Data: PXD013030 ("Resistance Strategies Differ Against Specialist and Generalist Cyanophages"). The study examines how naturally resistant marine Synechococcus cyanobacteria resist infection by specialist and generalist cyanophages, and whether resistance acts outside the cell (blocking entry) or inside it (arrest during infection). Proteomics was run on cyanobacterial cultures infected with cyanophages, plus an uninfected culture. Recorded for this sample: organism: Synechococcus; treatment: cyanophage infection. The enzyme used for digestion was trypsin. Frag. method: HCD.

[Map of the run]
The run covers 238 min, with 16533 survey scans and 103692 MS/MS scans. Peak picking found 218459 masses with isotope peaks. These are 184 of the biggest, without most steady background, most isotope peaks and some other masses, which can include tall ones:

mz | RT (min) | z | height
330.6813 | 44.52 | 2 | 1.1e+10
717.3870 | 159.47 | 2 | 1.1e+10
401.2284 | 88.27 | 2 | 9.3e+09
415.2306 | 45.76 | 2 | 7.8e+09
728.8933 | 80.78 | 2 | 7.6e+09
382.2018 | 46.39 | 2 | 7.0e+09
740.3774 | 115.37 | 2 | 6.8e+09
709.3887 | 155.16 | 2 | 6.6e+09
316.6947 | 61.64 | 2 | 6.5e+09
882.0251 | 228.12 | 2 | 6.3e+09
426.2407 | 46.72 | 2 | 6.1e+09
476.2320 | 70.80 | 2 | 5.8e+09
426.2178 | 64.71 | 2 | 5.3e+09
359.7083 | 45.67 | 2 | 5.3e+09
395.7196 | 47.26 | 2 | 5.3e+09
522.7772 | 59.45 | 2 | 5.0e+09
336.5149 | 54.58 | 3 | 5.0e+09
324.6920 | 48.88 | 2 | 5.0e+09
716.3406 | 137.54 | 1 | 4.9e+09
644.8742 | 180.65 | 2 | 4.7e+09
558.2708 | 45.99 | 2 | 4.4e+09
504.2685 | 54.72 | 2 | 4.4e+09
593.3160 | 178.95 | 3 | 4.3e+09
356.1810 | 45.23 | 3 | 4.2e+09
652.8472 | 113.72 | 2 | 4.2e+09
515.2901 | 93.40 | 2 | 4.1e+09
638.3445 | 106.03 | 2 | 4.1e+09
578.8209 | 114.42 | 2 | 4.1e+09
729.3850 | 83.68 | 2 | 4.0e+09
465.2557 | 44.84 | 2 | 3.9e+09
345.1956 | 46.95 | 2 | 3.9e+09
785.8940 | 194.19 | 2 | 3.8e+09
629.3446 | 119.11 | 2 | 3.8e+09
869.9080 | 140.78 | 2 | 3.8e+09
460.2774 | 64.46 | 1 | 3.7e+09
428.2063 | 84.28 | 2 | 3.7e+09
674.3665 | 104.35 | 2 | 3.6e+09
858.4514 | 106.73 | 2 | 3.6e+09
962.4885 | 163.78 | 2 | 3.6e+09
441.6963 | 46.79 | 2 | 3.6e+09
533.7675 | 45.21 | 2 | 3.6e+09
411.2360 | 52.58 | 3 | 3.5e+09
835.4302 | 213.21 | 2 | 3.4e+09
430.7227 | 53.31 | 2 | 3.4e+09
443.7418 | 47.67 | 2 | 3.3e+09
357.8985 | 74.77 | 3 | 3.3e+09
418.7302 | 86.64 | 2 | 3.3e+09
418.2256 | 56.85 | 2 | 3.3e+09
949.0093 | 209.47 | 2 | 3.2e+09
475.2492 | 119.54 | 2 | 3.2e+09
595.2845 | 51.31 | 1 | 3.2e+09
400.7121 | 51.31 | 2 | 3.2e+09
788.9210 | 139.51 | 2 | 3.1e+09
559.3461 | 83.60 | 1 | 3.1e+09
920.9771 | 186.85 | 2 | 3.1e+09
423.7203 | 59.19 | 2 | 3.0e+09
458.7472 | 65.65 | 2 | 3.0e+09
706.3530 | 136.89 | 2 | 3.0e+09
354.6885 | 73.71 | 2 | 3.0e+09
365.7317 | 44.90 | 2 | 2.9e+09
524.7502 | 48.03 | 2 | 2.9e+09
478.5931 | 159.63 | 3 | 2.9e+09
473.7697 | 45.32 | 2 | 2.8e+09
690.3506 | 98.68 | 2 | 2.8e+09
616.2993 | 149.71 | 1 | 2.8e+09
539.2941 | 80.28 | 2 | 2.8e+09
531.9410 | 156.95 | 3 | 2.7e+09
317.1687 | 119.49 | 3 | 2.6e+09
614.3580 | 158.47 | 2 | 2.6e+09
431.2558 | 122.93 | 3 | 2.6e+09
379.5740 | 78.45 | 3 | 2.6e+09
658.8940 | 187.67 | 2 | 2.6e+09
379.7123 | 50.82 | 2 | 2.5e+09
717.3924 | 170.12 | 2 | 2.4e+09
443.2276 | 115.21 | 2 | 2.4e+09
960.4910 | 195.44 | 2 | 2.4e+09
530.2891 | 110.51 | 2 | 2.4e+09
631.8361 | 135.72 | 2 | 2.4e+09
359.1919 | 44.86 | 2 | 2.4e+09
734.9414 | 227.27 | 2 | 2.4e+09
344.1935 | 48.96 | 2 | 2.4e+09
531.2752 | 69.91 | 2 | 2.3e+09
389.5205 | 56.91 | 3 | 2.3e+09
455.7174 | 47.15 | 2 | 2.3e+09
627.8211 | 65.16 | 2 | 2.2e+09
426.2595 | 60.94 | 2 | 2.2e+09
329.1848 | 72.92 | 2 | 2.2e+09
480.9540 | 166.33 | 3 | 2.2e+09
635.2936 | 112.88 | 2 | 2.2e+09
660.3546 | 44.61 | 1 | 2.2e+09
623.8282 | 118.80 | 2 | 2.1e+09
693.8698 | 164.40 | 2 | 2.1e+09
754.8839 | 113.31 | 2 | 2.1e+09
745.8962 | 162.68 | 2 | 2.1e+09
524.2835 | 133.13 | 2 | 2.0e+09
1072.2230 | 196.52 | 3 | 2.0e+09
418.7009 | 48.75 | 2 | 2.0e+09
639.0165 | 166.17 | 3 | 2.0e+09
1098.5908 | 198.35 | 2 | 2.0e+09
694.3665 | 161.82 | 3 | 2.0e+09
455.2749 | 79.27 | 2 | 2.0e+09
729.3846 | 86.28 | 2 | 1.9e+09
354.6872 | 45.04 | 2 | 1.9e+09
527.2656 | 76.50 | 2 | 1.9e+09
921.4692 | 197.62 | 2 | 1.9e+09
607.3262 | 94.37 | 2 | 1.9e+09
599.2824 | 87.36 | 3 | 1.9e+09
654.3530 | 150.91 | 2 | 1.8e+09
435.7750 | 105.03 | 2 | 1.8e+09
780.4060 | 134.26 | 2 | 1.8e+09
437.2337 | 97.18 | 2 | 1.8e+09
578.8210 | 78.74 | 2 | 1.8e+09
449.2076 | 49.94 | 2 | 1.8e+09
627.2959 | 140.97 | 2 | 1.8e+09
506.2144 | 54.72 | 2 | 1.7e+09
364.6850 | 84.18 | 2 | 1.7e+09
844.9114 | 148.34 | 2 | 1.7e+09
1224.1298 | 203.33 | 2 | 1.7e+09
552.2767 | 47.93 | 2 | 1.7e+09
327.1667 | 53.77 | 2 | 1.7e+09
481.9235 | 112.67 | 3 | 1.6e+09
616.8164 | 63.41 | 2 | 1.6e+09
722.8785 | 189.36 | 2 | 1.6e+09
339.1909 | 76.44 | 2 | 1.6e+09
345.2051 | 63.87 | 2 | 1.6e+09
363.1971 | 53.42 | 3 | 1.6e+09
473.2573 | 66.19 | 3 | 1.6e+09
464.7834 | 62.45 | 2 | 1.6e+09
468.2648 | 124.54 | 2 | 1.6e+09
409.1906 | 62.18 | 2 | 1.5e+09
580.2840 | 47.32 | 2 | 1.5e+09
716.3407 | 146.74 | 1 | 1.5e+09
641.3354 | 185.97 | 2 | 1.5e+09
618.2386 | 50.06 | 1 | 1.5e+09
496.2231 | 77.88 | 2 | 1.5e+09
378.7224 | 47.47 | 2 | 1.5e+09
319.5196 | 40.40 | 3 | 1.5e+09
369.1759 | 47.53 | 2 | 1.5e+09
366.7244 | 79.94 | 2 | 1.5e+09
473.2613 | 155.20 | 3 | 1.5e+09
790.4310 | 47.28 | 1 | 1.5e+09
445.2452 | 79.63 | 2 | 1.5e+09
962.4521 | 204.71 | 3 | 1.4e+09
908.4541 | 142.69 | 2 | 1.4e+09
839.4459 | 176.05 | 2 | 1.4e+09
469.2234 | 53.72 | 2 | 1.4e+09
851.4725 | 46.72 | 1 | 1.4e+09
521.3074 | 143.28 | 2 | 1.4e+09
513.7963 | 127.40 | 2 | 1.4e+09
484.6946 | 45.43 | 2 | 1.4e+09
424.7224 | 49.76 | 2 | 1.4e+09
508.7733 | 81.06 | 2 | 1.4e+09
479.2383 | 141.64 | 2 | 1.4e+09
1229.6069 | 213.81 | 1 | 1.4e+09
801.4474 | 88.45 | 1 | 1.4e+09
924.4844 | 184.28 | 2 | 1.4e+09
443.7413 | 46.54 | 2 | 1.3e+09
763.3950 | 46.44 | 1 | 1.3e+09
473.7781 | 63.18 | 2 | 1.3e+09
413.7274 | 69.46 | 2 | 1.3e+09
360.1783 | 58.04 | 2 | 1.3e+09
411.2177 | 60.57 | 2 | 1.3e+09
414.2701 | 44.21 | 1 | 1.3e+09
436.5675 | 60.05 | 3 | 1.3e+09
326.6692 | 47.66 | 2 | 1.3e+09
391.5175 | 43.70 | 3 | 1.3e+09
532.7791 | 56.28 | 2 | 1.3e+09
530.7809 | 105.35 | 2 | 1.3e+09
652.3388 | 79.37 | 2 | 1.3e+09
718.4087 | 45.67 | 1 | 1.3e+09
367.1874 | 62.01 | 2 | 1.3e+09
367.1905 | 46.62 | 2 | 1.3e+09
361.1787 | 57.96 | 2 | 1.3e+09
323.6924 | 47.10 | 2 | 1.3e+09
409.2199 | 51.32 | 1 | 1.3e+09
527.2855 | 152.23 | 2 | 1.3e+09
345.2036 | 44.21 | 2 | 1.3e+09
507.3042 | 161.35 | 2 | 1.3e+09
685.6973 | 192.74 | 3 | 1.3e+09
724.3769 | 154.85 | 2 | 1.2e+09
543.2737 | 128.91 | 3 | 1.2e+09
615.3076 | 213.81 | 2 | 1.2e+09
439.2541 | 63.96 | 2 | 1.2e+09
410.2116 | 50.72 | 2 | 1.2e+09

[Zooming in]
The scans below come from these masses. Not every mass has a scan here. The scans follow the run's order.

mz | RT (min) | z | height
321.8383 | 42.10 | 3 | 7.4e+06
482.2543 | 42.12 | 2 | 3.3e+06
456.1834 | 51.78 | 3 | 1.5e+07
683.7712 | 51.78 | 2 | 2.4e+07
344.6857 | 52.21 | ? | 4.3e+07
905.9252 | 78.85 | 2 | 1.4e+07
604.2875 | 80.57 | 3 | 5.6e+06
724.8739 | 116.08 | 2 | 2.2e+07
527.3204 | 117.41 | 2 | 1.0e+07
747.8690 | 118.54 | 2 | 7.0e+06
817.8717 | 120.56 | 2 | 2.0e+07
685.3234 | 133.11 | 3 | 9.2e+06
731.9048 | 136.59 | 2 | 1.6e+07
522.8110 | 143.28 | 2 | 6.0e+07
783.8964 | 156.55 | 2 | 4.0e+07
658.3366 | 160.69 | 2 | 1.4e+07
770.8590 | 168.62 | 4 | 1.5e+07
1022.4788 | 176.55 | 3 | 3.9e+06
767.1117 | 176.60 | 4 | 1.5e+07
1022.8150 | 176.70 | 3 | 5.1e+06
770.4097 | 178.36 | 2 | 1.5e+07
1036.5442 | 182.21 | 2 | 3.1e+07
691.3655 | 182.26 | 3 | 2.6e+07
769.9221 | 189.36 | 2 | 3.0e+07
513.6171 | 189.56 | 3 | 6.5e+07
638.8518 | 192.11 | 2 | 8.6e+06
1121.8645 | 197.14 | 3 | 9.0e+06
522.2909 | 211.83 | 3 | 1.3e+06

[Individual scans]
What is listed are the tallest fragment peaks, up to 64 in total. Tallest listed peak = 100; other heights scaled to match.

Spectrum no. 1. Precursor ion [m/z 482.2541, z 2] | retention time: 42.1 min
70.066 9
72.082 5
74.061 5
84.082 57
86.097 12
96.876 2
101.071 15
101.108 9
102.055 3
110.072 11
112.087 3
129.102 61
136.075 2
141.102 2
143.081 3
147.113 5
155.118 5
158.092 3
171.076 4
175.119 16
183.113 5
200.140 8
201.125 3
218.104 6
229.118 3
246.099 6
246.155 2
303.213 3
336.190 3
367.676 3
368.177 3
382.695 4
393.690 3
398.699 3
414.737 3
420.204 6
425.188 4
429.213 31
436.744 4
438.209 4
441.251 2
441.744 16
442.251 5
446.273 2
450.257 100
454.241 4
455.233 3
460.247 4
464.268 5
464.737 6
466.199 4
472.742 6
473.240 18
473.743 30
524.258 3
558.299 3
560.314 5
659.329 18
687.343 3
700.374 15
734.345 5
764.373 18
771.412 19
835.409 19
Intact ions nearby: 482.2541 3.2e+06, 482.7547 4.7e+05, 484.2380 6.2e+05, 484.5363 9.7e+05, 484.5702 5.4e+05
Call: KAGM(ox)NTVAR
P(correct): 0.99
Fragment matches: 72.082 -> immonium V; 74.061 -> immonium T; 84.082 -> immonium K-NH3; 101.108 -> a1; 112.087 -> immonium R-NH3; 158.092 -> y1-NH3; 175.119 -> y1; 183.113 -> b2-NH3; 200.140 -> b2; 246.155 -> y2; 446.273 -> y4; 450.257 -> precursor-CH4SO^2; 454.241 -> b5-CH4SO; 473.743 -> precursor-NH3^2; 560.314 -> y5; 700.374 -> y7-CH4SO; 764.373 -> y7; 771.412 -> y8-CH4SO; 835.409 -> y8

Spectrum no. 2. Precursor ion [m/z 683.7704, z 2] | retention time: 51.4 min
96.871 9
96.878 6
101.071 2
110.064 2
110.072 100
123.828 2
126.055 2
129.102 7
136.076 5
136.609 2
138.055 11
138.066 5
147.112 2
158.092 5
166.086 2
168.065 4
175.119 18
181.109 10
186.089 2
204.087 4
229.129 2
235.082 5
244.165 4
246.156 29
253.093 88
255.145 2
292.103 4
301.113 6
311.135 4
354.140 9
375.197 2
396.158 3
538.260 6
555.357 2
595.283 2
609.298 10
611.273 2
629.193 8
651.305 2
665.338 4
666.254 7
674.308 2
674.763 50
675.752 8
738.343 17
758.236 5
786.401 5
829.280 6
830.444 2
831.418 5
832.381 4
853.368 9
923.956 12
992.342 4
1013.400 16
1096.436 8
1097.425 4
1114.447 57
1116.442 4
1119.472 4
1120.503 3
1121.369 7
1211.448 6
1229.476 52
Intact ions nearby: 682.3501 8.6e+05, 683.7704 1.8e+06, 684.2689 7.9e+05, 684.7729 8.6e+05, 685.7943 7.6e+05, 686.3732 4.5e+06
Call: HDTC(cam)DEAYEAR
P(correct): 0.99
Fragment matches: 110.072 -> immonium H; 136.076 -> immonium Y; 158.092 -> y1-NH3; 175.119 -> y1; 229.129 -> y2-NH3; 235.082 -> b2-H2O; 246.156 -> y2; 253.093 -> b2; 354.140 -> b3; 375.197 -> y3; 538.260 -> y4; 609.298 -> y5; 629.193 -> b5; 674.763 -> precursor-H2O^2; 738.343 -> y6; 758.236 -> b6; 829.280 -> b7; 853.368 -> y7; 992.342 -> b8; 1013.400 -> y8; 1096.436 -> y9-H2O; 1097.425 -> y9-NH3; 1114.447 -> y9; 1229.476 -> y10

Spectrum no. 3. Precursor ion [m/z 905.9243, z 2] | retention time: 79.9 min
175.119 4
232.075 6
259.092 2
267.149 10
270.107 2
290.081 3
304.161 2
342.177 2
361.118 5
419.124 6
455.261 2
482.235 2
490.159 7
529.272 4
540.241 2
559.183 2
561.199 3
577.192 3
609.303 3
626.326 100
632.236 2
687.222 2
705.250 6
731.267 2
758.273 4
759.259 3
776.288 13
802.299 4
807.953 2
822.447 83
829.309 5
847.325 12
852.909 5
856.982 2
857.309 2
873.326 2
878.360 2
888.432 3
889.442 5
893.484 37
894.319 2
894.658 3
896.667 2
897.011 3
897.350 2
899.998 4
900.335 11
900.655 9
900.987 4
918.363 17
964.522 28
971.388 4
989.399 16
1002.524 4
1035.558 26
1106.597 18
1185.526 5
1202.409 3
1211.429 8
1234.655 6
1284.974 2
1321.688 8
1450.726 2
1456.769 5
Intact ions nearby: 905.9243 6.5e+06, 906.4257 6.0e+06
Call: AC(cam)EESQAAAAPVPPQER
P(correct): 0.99
Fragment matches: 175.119 -> y1; 232.075 -> b2; 259.092 -> internal EE; 290.081 -> internal C(cam)E; 304.161 -> y2; 342.177 -> internal QAAA; 361.118 -> b3; 419.124 -> internal C(cam)EE; 490.159 -> b4; 529.272 -> y4; 559.183 -> b5-H2O; 577.192 -> b5; 609.303 -> y5-NH3; 626.326 -> y5; 705.250 -> b6; 758.273 -> b7-H2O; 759.259 -> b7-NH3; 776.288 -> b7; 822.447 -> y7; 829.309 -> b8-H2O; 847.325 -> b8; 893.484 -> y8; 918.363 -> b9; 964.522 -> y9; 971.388 -> b10-H2O; 989.399 -> b10; 1035.558 -> y10; 1106.597 -> y11; 1185.526 -> b12; 1234.655 -> y12; 1321.688 -> y13; 1450.726 -> y14

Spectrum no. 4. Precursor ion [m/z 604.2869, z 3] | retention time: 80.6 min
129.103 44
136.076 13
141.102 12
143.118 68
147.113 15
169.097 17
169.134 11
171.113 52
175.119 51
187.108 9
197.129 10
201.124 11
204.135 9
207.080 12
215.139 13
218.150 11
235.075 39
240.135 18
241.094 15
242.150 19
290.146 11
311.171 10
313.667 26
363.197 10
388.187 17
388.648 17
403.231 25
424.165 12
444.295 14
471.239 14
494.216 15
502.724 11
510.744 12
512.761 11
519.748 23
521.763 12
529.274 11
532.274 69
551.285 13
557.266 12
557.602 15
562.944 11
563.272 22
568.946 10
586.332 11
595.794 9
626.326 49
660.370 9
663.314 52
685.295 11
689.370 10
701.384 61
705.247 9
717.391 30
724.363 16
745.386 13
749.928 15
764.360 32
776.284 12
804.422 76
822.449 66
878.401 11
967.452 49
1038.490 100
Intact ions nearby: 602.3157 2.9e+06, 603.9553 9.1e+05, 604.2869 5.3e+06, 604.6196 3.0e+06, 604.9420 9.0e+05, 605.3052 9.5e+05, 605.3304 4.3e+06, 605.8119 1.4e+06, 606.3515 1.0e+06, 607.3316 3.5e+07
Same neutral mass as scan 3, at another charge. Shared peaks include that scan's b6, b7, y1, y4, y5 and y7.
Call: AC(cam)EESQAAAAPVPPQER
P(correct): 0.90
Fragment matches: 175.119 -> y1; 240.135 -> internal AAP; 311.171 -> internal AAAP; 313.667 -> y5^2; 363.197 -> y6^2; 529.274 -> y4; 626.326 -> y5; 705.247 -> b6; 776.284 -> b7; 822.449 -> y7

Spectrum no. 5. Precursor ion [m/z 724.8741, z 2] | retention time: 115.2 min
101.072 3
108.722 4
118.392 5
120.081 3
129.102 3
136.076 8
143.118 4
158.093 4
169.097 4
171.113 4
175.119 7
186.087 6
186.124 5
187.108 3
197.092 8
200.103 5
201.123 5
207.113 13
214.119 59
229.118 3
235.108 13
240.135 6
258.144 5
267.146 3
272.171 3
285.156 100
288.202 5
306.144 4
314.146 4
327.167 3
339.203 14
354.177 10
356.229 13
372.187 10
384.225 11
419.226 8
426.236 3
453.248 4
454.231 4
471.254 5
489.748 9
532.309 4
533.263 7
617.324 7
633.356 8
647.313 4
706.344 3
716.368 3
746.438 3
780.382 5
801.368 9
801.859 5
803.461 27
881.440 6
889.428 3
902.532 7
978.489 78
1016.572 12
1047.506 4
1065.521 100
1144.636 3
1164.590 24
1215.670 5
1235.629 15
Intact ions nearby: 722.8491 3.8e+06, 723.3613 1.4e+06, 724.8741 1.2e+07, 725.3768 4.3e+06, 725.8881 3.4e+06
Call: VNAVSPTYAEEIR
P(correct): 0.99
Fragment matches: 136.076 -> immonium Y; 143.118 -> internal AV-CO; 158.093 -> y1-NH3; 169.097 -> internal VS-H2O; 171.113 -> internal AV; 175.119 -> y1; 186.087 -> internal NA; 186.124 -> a2; 187.108 -> internal VS; 197.092 -> b2-NH3; 207.113 -> internal YA-CO; 214.119 -> b2; 235.108 -> internal YA; 240.135 -> internal AVS-H2O; 258.144 -> internal AVS; 267.146 -> b3-H2O; 285.156 -> b3; 288.202 -> y2; 356.229 -> a4; 372.187 -> internal NAVS; 384.225 -> b4; 453.248 -> b5-H2O; 454.231 -> b5-NH3; 471.254 -> b5; 489.748 -> y8^2; 533.263 -> y9^2; 617.324 -> y5; 716.368 -> precursor-NH3^2; 780.382 -> y6; 881.440 -> y7; 978.489 -> y8; 1047.506 -> y9-H2O; 1065.521 -> y9; 1164.590 -> y10; 1235.629 -> y11

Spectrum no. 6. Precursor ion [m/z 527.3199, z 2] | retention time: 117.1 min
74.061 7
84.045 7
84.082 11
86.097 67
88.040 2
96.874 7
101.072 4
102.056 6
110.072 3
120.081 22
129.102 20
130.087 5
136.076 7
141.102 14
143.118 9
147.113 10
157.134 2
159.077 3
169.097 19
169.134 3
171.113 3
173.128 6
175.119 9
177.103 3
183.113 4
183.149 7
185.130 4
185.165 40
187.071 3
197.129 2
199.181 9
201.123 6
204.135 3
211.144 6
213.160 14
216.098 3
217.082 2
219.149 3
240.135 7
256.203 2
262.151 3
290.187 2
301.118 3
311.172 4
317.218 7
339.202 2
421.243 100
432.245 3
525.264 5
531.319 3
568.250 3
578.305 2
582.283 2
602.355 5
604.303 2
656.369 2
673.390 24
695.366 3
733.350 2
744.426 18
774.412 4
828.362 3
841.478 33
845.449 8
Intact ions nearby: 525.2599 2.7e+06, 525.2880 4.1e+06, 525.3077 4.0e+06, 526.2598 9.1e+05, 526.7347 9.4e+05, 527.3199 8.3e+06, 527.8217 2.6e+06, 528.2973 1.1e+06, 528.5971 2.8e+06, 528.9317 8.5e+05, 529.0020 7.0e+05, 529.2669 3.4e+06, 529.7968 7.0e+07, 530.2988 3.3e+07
Call: VIPAAAVDGLK
P(correct): 0.99
Fragment matches: 84.082 -> immonium K-NH3; 86.097 -> immonium L/I; 88.040 -> immonium D; 129.102 -> y1-H2O; 130.087 -> y1-NH3; 141.102 -> internal PA-CO; 143.118 -> internal AV-CO; 147.113 -> y1; 169.097 -> internal PA; 171.113 -> internal AV; 183.149 -> internal IP-CO; 185.165 -> a2; 211.144 -> internal IP; 213.160 -> b2; 240.135 -> internal PAA; 311.172 -> internal PAAA; 317.218 -> y3; 421.243 -> y9^2; 432.245 -> y4; 525.264 -> internal PAAAVD; 531.319 -> y5; 602.355 -> y6; 673.390 -> y7; 744.426 -> y8; 841.478 -> y9

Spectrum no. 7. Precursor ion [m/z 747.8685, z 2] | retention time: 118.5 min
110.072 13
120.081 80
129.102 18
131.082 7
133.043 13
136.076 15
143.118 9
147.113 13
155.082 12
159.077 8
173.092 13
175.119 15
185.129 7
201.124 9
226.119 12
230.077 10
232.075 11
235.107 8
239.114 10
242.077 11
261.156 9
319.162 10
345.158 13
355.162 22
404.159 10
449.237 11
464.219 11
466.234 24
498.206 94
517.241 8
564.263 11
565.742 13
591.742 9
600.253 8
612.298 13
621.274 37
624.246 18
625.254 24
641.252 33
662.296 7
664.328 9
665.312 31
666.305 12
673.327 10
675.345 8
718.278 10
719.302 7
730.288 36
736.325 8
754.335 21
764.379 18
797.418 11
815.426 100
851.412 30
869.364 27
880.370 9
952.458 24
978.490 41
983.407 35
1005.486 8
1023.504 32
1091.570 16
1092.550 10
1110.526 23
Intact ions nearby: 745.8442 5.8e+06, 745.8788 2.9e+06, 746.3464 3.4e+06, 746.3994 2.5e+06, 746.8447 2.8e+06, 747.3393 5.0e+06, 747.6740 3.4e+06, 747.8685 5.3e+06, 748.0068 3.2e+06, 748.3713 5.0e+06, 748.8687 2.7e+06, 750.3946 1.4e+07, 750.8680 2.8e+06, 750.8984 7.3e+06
Call: ATAC(cam)LYPTGLQN(deam)GK
P(correct): 0.85
Fragment matches: 129.102 -> y1-H2O; 133.043 -> immonium C(cam); 136.076 -> immonium Y; 147.113 -> y1; 155.082 -> b2-H2O; 173.092 -> b2; 226.119 -> b3-H2O; 319.162 -> y3; 345.158 -> internal AC(cam)L; 404.159 -> b4; 517.241 -> b5; 612.298 -> internal PTGLQN(deam); 662.296 -> b6-H2O; 797.418 -> y8-H2O; 815.426 -> y8; 978.490 -> y9; 1091.570 -> y10

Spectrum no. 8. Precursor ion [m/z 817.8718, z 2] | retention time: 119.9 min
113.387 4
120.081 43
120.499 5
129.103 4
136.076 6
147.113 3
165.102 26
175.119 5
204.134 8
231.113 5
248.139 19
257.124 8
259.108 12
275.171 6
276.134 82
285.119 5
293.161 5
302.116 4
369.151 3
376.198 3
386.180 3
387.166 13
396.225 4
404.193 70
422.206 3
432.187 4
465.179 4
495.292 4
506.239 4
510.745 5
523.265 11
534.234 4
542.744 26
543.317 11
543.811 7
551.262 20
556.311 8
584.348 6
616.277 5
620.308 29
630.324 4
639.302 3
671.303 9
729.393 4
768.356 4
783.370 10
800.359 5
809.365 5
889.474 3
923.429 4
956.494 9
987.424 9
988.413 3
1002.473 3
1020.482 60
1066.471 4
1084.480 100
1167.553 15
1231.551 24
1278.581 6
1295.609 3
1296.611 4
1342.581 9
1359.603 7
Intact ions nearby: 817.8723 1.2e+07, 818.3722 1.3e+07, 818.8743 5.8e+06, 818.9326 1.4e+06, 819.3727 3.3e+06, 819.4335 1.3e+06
Call: FQQFPGM(ox)YPTM(ox)AGK
P(correct): 0.99
Fragment matches: 120.081 -> immonium F; 129.103 -> y1-H2O; 136.076 -> immonium Y; 147.113 -> y1; 204.134 -> y2; 248.139 -> a2; 257.124 -> internal QQ; 259.108 -> b2-NH3; 275.171 -> y3; 276.134 -> b2; 302.116 -> internal PGM(ox); 376.198 -> a3; 386.180 -> b3-H2O; 387.166 -> b3-NH3; 404.193 -> b3; 422.206 -> y4; 465.179 -> internal PGM(ox)Y; 510.745 -> y10-CH4SO^2; 523.265 -> a4; 534.234 -> b4-NH3; 542.744 -> y10^2; 551.262 -> b4; 556.311 -> y6-CH4SO; 616.277 -> y11^2; 620.308 -> y6; 671.303 -> y12-H2O^2; 783.370 -> y7; 809.365 -> precursor-NH3^2; 923.429 -> y9-CH4SO; 987.424 -> y9; 1020.482 -> y10-CH4SO; 1066.471 -> y10-H2O; 1084.480 -> y10; 1167.553 -> y11-CH4SO; 1231.551 -> y11; 1295.609 -> y12-CH4SO; 1296.611 -> y12-CH4SO 13C; 1359.603 -> y12

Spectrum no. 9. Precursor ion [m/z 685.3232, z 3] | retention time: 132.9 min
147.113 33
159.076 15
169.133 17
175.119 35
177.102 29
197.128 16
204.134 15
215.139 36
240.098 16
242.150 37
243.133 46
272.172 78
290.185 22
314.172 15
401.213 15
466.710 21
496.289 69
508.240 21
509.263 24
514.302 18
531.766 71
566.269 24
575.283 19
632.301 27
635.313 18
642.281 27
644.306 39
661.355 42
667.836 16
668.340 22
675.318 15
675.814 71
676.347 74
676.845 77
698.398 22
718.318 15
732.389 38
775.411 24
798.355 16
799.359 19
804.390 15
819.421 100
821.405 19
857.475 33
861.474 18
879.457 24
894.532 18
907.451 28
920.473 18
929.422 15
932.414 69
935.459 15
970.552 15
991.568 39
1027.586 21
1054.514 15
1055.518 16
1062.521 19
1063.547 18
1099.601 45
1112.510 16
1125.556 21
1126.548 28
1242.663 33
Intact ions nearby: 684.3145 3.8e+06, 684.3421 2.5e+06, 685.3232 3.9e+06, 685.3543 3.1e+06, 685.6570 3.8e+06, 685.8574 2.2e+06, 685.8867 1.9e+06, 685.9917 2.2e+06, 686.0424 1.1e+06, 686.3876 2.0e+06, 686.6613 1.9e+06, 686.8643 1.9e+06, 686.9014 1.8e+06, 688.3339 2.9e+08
Call: no reliable match
Some peaks fit a peptide that may have been co-isolated: KGSAGITELLEPR (2+), giving 175.119 -> y1; 272.172 -> y2; 401.213 -> b5; 514.302 -> b6; 857.475 -> b9; 970.552 -> b10; 1099.601 -> b11; 1242.663 -> y12

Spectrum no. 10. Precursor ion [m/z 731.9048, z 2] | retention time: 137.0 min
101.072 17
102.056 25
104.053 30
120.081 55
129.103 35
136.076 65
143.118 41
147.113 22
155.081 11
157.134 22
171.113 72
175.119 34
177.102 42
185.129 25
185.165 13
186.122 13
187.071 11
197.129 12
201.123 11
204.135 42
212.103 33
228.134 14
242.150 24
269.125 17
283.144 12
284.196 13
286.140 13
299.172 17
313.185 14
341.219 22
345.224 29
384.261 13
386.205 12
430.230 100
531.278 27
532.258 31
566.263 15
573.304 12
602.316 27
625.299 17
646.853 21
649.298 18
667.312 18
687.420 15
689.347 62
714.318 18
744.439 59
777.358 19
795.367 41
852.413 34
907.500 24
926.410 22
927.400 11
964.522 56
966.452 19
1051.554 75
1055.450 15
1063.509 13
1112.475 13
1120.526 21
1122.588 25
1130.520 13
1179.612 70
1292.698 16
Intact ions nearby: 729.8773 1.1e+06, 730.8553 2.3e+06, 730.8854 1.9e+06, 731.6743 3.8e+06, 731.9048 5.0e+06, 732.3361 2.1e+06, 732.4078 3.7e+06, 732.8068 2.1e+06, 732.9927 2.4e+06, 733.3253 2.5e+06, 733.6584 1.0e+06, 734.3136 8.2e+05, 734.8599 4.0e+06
Call: AVIGASGYGGLQTIR
P(correct): 0.99
Fragment matches: 101.072 -> immonium Q; 136.076 -> immonium Y; 143.118 -> a2; 171.113 -> b2; 175.119 -> y1; 228.134 -> internal GGL; 242.150 -> internal IGA; 284.196 -> b3; 299.172 -> internal GLQ; 341.219 -> b4; 646.853 -> y13^2; 687.420 -> y6; 744.439 -> y7; 907.500 -> y8; 964.522 -> y9; 1051.554 -> y10; 1122.588 -> y11; 1179.612 -> y12; 1292.698 -> y13

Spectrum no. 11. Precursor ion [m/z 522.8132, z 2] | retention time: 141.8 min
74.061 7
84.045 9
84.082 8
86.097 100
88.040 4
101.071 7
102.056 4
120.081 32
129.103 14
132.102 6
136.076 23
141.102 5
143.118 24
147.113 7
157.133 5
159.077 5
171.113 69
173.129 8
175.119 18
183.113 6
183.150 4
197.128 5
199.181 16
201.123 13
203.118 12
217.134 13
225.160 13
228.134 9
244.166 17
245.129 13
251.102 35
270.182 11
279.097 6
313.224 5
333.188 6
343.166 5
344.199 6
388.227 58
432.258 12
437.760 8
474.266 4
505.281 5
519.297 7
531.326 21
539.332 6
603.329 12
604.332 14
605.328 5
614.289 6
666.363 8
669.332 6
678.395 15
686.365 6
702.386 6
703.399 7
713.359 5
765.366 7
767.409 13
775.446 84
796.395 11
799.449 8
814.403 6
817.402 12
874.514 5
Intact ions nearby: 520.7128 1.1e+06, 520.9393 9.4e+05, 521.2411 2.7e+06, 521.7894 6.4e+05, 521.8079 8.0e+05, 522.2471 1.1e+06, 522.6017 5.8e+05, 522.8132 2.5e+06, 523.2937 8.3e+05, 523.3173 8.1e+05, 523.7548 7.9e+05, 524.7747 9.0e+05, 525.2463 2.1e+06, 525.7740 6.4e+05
Call: VAVPFVVASR
P(correct): 0.99
Fragment matches: 120.081 -> immonium F; 143.118 -> a2; 159.077 -> internal AS; 171.113 -> b2; 175.119 -> y1; 197.128 -> internal VP; 217.134 -> internal PF-CO; 245.129 -> internal PF; 270.182 -> b3; 333.188 -> y3; 344.199 -> internal VPF; 388.227 -> y7^2; 432.258 -> y4; 437.760 -> y8^2; 531.326 -> y5; 678.395 -> y6; 775.446 -> y7; 874.514 -> y8

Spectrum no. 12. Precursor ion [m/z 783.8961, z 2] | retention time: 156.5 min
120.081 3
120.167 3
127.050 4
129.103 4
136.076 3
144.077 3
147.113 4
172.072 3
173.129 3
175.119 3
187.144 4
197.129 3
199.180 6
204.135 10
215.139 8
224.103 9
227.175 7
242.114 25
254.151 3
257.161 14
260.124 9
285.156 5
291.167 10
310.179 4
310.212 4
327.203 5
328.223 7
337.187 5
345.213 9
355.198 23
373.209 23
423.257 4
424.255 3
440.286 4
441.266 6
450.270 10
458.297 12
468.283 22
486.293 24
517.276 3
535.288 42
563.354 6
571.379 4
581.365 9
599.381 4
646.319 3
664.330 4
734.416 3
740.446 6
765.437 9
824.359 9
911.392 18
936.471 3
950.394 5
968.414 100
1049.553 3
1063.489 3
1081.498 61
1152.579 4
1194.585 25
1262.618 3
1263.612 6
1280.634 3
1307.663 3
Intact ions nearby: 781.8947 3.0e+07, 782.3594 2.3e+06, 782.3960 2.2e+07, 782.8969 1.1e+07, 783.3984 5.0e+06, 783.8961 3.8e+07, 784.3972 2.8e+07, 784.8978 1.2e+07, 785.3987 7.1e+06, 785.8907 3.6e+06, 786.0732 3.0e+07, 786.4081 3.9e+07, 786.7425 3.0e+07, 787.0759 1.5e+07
Call: GTTLLIGSC(cam)EPFSGK
P(correct): 0.99
Fragment matches: 120.081 -> immonium F; 129.103 -> y1-H2O; 147.113 -> y1; 187.144 -> internal TL-CO; 197.129 -> internal TL-H2O; 199.180 -> internal LL-CO; 204.135 -> y2; 215.139 -> internal TL; 227.175 -> internal LL; 242.114 -> b3-H2O; 260.124 -> b3; 291.167 -> y3; 310.212 -> internal TLL-H2O; 328.223 -> internal TLL; 345.213 -> a4; 355.198 -> b4-H2O; 373.209 -> b4; 458.297 -> a5; 468.283 -> b5-H2O; 486.293 -> b5; 517.276 -> y5-H2O; 535.288 -> y5; 571.379 -> a6; 581.365 -> b6-H2O; 599.381 -> b6; 646.319 -> y6-H2O; 664.330 -> y6; 824.359 -> y7; 911.392 -> y8; 968.414 -> y9; 1063.489 -> y10-H2O; 1081.498 -> y10; 1194.585 -> y11; 1307.663 -> y12

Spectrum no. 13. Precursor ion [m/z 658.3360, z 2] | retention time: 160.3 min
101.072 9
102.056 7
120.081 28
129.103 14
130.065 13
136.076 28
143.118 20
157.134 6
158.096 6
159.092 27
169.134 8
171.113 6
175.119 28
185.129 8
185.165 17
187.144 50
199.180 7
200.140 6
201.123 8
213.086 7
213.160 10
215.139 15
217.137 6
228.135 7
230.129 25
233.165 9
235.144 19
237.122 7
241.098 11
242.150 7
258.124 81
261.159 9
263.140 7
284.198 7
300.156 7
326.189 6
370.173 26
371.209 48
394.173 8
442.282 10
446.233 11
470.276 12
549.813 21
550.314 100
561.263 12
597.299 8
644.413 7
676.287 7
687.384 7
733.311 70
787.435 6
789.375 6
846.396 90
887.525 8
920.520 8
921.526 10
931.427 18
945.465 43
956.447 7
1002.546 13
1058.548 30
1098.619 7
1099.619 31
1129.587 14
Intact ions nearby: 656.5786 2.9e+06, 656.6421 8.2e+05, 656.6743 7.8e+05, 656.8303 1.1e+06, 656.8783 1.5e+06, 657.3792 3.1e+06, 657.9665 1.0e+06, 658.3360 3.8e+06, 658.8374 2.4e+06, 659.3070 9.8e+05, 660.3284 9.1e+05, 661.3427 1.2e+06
Call: WALVLGDDEAAR
P(correct): 0.99
Fragment matches: 102.056 -> immonium E; 143.118 -> internal LG-CO; 157.134 -> internal AL-CO; 159.092 -> immonium W; 171.113 -> internal LG; 175.119 -> y1; 185.129 -> internal AL; 185.165 -> internal LV-CO; 213.160 -> internal LV; 230.129 -> a2; 258.124 -> b2; 284.198 -> internal ALV; 371.209 -> b3; 442.282 -> a4; 446.233 -> y4; 470.276 -> b4; 561.263 -> y5; 676.287 -> y6; 733.311 -> y7; 846.396 -> y8; 945.465 -> y9; 1058.548 -> y10; 1129.587 -> y11

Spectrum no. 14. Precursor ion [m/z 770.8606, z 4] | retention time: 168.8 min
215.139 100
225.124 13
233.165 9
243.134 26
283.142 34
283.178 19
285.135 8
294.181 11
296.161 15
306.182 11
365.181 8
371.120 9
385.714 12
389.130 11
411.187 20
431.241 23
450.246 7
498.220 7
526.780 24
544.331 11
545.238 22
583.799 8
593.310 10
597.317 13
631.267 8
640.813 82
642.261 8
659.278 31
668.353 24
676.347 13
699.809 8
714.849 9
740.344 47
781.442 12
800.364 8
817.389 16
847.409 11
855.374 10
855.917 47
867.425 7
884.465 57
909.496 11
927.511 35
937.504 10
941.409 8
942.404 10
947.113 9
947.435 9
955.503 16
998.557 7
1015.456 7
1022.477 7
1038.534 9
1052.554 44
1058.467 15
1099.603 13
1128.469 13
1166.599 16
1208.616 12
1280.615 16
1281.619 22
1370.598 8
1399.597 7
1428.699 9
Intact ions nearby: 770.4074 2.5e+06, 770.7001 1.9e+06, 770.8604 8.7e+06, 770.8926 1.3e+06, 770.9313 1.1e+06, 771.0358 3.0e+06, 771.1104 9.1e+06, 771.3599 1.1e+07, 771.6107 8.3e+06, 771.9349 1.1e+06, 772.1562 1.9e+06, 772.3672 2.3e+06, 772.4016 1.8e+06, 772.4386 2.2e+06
Call: EIADSDPGKYFM(ox)PGQFDNPANPEIHFK
P(correct): 0.99
Fragment matches: 215.139 -> a2; 243.134 -> b2; 283.142 -> internal PGQ; 283.178 -> internal PGK; 285.135 -> internal HF; 294.181 -> y2; 296.161 -> b3-H2O; 385.714 -> y6^2; 389.130 -> internal ADSD; 411.187 -> b4-H2O; 431.241 -> y3; 498.220 -> b5-H2O; 526.780 -> y9^2; 544.331 -> y4; 545.238 -> internal PGQFD; 583.799 -> y10^2; 593.310 -> internal PGKYF; 659.278 -> internal PGQFDN; 714.849 -> y12^2; 740.344 -> internal PGKYFM(ox); 817.389 -> y21^3; 847.409 -> y15-NH3^2; 855.917 -> y15^2; 884.465 -> y7; 955.503 -> y8; 1052.554 -> y9; 1166.599 -> y10; 1281.619 -> y11; 1370.598 -> b12; 1428.699 -> y12

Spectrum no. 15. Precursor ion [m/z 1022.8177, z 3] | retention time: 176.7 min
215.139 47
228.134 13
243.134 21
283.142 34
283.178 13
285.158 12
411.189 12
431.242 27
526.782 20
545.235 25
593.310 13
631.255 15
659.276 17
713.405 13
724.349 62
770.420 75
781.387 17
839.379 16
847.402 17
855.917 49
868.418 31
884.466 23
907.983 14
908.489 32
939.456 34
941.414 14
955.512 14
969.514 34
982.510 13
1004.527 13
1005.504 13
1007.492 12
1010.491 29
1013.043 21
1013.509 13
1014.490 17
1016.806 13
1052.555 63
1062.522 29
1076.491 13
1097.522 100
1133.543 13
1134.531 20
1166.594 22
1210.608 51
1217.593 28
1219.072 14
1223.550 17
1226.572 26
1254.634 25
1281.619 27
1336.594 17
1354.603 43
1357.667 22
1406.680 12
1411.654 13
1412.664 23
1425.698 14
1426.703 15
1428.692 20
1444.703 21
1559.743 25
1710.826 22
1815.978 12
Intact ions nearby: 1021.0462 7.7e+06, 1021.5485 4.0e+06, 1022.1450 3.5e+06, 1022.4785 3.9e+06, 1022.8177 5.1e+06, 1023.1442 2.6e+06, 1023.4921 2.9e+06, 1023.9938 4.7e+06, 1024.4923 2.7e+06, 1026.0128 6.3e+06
Call: EIADSDPGKYFMPGQFDNPANPEIHFK at M+2
P(correct): 0.99
Fragment matches: 215.139 -> a2; 243.134 -> b2; 283.142 -> internal PGQ; 283.178 -> internal PGK; 411.189 -> b4-H2O; 431.242 -> y3; 526.782 -> y9^2; 545.235 -> internal PGQFD; 593.310 -> internal PGKYF; 631.255 -> b6; 659.276 -> internal PGQFDN; 724.349 -> internal PGKYFM; 770.420 -> y6; 847.402 -> y15-NH3^2; 855.917 -> y15^2; 884.466 -> y7; 941.414 -> b17-NH3^2; 955.512 -> y8; 1052.555 -> y9; 1076.491 -> b10; 1166.594 -> y10; 1217.593 -> y21^2; 1223.550 -> b11; 1281.619 -> y11; 1336.594 -> b12-H2O; 1354.603 -> b12; 1411.654 -> y25^2; 1428.692 -> y12; 1710.826 -> y15

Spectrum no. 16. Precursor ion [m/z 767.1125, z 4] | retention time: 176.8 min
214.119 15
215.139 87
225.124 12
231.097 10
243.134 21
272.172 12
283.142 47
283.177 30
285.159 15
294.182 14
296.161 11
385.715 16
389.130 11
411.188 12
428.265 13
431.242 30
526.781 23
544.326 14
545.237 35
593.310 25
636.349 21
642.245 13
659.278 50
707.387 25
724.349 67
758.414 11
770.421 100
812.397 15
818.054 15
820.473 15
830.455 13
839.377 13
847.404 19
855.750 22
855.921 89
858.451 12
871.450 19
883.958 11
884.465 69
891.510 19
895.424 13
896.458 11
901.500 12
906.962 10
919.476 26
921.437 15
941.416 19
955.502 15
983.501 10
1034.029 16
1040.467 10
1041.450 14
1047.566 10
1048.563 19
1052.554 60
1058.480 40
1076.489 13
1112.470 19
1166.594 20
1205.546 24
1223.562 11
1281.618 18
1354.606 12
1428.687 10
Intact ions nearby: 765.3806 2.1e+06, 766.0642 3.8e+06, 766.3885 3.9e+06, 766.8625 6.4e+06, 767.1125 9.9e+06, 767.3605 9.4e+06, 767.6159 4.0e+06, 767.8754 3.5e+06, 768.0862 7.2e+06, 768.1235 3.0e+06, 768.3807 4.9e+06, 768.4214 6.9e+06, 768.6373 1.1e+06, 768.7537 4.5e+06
Call: EIADSDPGKYFMPGQFDNPANPEIHFK at M+1
P(correct): 0.99
Fragment matches: 215.139 -> a2; 225.124 -> y5^3; 243.134 -> b2; 283.142 -> internal PGQ; 283.177 -> internal PGK; 294.182 -> y2; 296.161 -> b3-H2O; 385.715 -> y6^2; 389.130 -> internal ADSD; 411.188 -> b4-H2O; 431.242 -> y3; 526.781 -> y9^2; 544.326 -> y4; 545.237 -> internal PGQFD; 593.310 -> internal PGKYF; 659.278 -> internal PGQFDN; 724.349 -> internal PGKYFM; 770.421 -> y6; 847.404 -> y15-NH3^2; 855.921 -> y15^2; 884.465 -> y7; 895.424 -> b9-H2O; 921.437 -> y16^2; 955.502 -> y8; 1052.554 -> y9; 1058.480 -> b10-H2O; 1076.489 -> b10; 1166.594 -> y10; 1205.546 -> b11-H2O; 1223.562 -> b11; 1281.618 -> y11; 1354.606 -> b12; 1428.687 -> y12

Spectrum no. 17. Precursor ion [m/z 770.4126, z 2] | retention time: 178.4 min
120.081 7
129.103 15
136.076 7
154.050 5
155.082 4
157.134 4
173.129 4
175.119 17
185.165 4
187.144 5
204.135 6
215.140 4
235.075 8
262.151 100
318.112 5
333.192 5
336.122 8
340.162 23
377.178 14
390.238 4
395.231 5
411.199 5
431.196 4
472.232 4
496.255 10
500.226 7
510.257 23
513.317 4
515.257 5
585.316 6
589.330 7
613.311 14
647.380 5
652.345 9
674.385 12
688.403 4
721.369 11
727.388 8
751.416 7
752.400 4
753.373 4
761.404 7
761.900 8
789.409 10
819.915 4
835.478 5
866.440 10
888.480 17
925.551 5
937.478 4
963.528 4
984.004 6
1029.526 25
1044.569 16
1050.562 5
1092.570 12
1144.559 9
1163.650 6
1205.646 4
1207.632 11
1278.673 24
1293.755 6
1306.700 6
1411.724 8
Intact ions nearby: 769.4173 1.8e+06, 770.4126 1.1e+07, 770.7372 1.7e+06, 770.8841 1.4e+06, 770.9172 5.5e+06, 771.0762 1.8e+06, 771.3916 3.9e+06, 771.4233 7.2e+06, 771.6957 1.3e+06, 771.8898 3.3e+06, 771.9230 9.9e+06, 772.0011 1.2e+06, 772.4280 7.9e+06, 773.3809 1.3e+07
Call: KGFYGVVDALIN(deam)SR
P(correct): 0.99
Fragment matches: 120.081 -> immonium F; 136.076 -> immonium Y; 175.119 -> y1; 262.151 -> y2; 333.192 -> b3; 377.178 -> y3; 496.255 -> b4; 652.345 -> b6; 674.385 -> y6; 751.416 -> b7; 761.404 -> precursor-H2O^2; 761.900 -> precursor-NH3^2; 789.409 -> y7; 866.440 -> b8; 888.480 -> y8; 937.478 -> b9; 1044.569 -> y10; 1050.562 -> b10; 1163.650 -> b11; 1207.632 -> y11; 1278.673 -> b12; 1411.724 -> y13

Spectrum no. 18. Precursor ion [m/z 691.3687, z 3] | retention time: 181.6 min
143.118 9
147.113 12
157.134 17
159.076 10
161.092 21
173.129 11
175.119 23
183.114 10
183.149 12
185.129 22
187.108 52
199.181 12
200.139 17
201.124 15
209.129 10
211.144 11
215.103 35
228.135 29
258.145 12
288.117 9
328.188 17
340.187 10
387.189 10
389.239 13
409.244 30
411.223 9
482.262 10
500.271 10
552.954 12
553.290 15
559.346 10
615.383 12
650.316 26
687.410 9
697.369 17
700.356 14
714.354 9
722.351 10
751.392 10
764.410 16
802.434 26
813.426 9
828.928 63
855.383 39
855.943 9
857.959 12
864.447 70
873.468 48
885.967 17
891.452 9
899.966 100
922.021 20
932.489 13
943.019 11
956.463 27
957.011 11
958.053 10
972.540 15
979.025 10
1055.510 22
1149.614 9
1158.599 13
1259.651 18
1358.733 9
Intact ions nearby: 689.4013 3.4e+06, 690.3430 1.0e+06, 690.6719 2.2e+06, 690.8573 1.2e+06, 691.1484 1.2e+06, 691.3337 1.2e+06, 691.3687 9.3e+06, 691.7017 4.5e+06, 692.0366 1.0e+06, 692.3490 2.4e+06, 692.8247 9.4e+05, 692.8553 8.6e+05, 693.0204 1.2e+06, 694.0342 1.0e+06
Call: DVLATDVVTGEVADQGLIEK
P(correct): 0.90
Fragment matches: 147.113 -> y1; 187.108 -> a2; 215.103 -> b2; 258.145 -> y2-H2O; 288.117 -> internal ATD; 328.188 -> b3; 387.189 -> internal ATDV; 389.239 -> y3; 482.262 -> b5-H2O; 500.271 -> b5; 559.346 -> y5; 687.410 -> y6; 802.434 -> y7; 813.426 -> b8; 828.928 -> y16-NH3^2; 864.447 -> y17-NH3^2; 873.468 -> y8; 972.540 -> y9; 979.025 -> y19^2; 1158.599 -> y11; 1259.651 -> y12; 1358.733 -> y13

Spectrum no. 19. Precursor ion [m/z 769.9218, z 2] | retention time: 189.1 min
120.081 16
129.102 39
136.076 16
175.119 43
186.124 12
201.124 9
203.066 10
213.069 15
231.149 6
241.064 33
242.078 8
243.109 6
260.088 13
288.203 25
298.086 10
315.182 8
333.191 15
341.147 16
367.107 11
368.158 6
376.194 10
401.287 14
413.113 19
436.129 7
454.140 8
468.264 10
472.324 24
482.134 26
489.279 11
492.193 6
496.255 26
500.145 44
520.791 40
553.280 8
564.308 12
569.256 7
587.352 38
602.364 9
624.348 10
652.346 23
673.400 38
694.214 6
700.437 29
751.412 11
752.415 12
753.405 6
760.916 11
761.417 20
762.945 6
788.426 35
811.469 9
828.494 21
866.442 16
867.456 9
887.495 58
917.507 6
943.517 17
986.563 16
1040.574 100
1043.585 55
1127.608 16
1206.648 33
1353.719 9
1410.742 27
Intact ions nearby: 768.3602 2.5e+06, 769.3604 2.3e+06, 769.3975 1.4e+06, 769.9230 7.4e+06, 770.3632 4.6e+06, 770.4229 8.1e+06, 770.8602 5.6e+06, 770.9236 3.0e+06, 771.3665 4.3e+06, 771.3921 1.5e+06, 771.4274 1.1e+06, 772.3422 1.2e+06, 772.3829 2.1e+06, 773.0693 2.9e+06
Against scan 17, the neutral mass is about 0.98 Da lighter. The peaks in common include scan 17's b3, b4, b6, b7, b8 and y1. Shifted by that mass: scan 17's y3 to 376.194, y6 to 673.400, y7 to 788.426, y8 to 887.495, y10 to 1043.585.
Call: KGFYGVVDALINSR
P(correct): 0.99
Fragment matches: 120.081 -> immonium F; 136.076 -> immonium Y; 175.119 -> y1; 186.124 -> b2; 315.182 -> b3-H2O; 333.191 -> b3; 368.158 -> internal GFY; 376.194 -> y3; 489.279 -> y4; 496.255 -> b4; 553.280 -> b5; 602.364 -> y5; 624.348 -> a6; 652.346 -> b6; 673.400 -> y6; 751.412 -> b7; 760.916 -> precursor-H2O^2; 788.426 -> y7; 866.442 -> b8; 887.495 -> y8; 986.563 -> y9; 1043.585 -> y10; 1206.648 -> y11; 1353.719 -> y12; 1410.742 -> y13

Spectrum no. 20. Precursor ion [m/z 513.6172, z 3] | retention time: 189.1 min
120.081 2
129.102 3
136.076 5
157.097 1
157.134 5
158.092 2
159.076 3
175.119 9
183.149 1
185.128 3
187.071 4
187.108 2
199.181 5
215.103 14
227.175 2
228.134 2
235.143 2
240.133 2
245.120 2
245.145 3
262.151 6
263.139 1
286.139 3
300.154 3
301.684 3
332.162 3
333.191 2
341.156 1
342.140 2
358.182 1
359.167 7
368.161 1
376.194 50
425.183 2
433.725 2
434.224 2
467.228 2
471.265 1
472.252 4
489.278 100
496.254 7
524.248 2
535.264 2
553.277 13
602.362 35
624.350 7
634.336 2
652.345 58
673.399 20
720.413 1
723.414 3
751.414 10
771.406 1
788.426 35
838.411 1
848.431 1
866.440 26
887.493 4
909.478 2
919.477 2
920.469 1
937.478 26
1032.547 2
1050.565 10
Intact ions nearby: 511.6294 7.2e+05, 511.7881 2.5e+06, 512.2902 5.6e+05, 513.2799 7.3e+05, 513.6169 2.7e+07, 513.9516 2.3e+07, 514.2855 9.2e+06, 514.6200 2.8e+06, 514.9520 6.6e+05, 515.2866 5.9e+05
Same neutral mass as scan 19, in a different charge state and at about the same time. The peaks in common include scan 19's b8, y1, y3, y4, y5, y6, y7 and y8.
Call: KGFYGVVDALINSR
P(correct): 0.99
Fragment matches: 120.081 -> immonium F; 129.102 -> internal GV-CO; 136.076 -> immonium Y; 157.097 -> internal GV; 157.134 -> internal AL-CO; 158.092 -> y1-NH3; 159.076 -> internal DA-CO; 175.119 -> y1; 185.128 -> internal AL; 187.071 -> internal DA; 187.108 -> internal VD-CO; 199.181 -> internal LI-CO; 215.103 -> internal VD; 227.175 -> internal LI; 228.134 -> internal IN; 245.145 -> y4^2; 262.151 -> y2; 286.139 -> internal VDA; 300.154 -> internal DAL; 301.684 -> y5^2; 333.191 -> b3; 358.182 -> y3-H2O; 359.167 -> y3-NH3; 368.161 -> internal GFY; 376.194 -> y3; 425.183 -> internal GFYG; 433.725 -> b8^2; 467.228 -> internal FYGV; 471.265 -> y4-H2O; 472.252 -> y4-NH3; 489.278 -> y4; 496.254 -> b4; 535.264 -> b5-H2O; 553.277 -> b5; 602.362 -> y5; 624.350 -> a6; 634.336 -> b6-H2O; 652.345 -> b6; 673.399 -> y6; 723.414 -> a7; 751.414 -> b7; 771.406 -> y7-NH3; 788.426 -> y7; 848.431 -> b8-H2O; 866.440 -> b8; 887.493 -> y8; 909.478 -> a9; 937.478 -> b9; 1032.547 -> b10-H2O; 1050.565 -> b10

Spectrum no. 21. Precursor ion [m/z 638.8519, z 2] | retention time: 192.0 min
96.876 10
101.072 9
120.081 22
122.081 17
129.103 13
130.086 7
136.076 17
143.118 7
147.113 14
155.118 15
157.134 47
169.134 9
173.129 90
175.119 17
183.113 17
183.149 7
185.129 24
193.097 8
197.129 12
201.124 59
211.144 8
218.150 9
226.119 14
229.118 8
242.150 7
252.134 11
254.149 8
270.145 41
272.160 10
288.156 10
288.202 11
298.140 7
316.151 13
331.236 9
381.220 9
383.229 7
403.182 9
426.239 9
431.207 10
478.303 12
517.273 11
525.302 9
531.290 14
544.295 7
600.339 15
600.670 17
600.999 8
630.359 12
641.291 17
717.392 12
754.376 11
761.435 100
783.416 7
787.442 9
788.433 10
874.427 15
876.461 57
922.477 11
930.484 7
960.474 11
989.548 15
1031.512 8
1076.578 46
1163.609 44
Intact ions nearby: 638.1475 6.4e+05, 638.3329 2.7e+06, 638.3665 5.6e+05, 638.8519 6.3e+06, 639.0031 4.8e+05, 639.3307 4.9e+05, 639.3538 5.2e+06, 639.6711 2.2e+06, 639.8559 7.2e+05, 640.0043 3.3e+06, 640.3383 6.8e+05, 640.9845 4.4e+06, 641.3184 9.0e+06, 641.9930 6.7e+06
Call: ISSIDPWFLAK
P(correct): 0.99
Fragment matches: 120.081 -> immonium F; 129.103 -> y1-H2O; 130.086 -> y1-NH3; 147.113 -> y1; 157.134 -> internal LA-CO; 173.129 -> a2; 183.113 -> b2-H2O; 185.129 -> internal LA; 201.124 -> b2; 218.150 -> y2; 229.118 -> internal ID; 270.145 -> b3-H2O; 288.156 -> b3; 298.140 -> internal SID-H2O; 316.151 -> internal SID; 331.236 -> y3; 381.220 -> y6^2; 383.229 -> b4-H2O; 403.182 -> internal SSID; 431.207 -> internal PWF; 478.303 -> y4; 544.295 -> internal PWFL; 761.435 -> y6; 876.461 -> y7; 989.548 -> y8; 1076.578 -> y9; 1163.609 -> y10

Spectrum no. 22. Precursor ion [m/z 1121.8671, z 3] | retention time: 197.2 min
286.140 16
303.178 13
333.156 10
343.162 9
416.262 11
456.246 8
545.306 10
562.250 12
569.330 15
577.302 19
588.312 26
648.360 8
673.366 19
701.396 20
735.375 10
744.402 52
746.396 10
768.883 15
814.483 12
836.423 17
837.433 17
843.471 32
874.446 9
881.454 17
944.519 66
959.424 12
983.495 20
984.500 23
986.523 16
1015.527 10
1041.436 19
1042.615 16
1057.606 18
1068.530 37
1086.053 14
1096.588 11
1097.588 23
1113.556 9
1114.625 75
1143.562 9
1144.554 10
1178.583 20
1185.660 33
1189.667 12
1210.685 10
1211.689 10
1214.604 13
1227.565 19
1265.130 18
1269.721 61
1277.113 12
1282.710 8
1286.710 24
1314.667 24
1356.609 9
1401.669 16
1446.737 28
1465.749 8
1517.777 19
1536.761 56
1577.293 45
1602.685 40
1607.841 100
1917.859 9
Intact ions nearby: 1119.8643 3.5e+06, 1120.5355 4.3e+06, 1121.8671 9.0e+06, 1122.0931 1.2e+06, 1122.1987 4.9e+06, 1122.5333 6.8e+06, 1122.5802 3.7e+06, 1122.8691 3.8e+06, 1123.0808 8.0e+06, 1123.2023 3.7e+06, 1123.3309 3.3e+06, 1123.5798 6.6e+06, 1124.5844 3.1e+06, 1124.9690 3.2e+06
Call: ADVFEPGDHASTFGGNPFAC(cam)TAGLTVAQEIQR
P(correct): 0.99
Fragment matches: 286.140 -> b3; 303.178 -> y2; 416.262 -> y3; 545.306 -> y4; 562.250 -> b5; 673.366 -> y5; 744.402 -> y6; 843.471 -> y7; 881.454 -> y16^2; 944.519 -> y8; 959.424 -> b19^2; 1057.606 -> y9; 1097.588 -> y10-NH3; 1114.625 -> y10; 1185.660 -> y11; 1286.710 -> y12; 1401.669 -> y27^2; 1446.737 -> y13; 1517.777 -> y14; 1602.685 -> b16; 1917.859 -> b19

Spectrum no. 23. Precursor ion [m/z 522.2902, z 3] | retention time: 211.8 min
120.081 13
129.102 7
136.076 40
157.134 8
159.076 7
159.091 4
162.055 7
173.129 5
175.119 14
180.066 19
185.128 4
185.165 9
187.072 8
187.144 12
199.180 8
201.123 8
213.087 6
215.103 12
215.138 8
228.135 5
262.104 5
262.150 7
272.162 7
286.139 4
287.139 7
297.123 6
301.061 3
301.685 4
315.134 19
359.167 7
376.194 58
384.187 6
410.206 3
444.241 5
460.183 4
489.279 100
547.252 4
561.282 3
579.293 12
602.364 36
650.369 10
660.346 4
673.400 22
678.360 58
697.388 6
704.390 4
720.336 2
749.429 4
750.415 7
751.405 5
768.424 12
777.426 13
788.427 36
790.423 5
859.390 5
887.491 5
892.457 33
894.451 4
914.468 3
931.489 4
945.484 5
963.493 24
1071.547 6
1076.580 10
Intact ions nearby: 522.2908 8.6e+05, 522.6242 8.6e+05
Call: not identified

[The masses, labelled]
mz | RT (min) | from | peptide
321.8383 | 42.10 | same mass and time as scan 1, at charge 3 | KAGM(ox)NTVAR
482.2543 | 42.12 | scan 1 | KAGM(ox)NTVAR
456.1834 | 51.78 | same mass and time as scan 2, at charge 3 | HDTC(cam)DEAYEAR
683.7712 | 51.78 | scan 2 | HDTC(cam)DEAYEAR
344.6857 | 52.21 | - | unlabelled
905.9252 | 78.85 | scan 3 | AC(cam)EESQAAAAPVPPQER
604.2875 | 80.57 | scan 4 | AC(cam)EESQAAAAPVPPQER
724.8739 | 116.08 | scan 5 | VNAVSPTYAEEIR
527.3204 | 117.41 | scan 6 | VIPAAAVDGLK
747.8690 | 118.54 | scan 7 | ATAC(cam)LYPTGLQN(deam)GK
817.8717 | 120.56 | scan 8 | FQQFPGM(ox)YPTM(ox)AGK
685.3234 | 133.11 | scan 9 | unlabelled
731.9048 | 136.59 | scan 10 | AVIGASGYGGLQTIR
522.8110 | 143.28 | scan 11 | VAVPFVVASR
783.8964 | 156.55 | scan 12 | GTTLLIGSC(cam)EPFSGK
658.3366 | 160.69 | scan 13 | WALVLGDDEAAR
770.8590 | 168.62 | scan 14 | EIADSDPGKYFM(ox)PGQFDNPANPEIHFK
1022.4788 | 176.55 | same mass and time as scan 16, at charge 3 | EIADSDPGKYFMPGQFDNPANPEIHFK at M+1
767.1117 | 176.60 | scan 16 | EIADSDPGKYFMPGQFDNPANPEIHFK at M+1
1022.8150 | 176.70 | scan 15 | EIADSDPGKYFMPGQFDNPANPEIHFK at M+2
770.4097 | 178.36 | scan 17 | KGFYGVVDALIN(deam)SR
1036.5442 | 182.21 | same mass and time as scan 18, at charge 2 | DVLATDVVTGEVADQGLIEK
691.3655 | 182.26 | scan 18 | DVLATDVVTGEVADQGLIEK
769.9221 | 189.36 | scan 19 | KGFYGVVDALINSR
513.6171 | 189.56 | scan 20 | KGFYGVVDALINSR
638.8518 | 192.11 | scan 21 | ISSIDPWFLAK
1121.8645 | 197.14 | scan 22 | ADVFEPGDHASTFGGNPFAC(cam)TAGLTVAQEIQR
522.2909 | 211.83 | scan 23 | unlabelled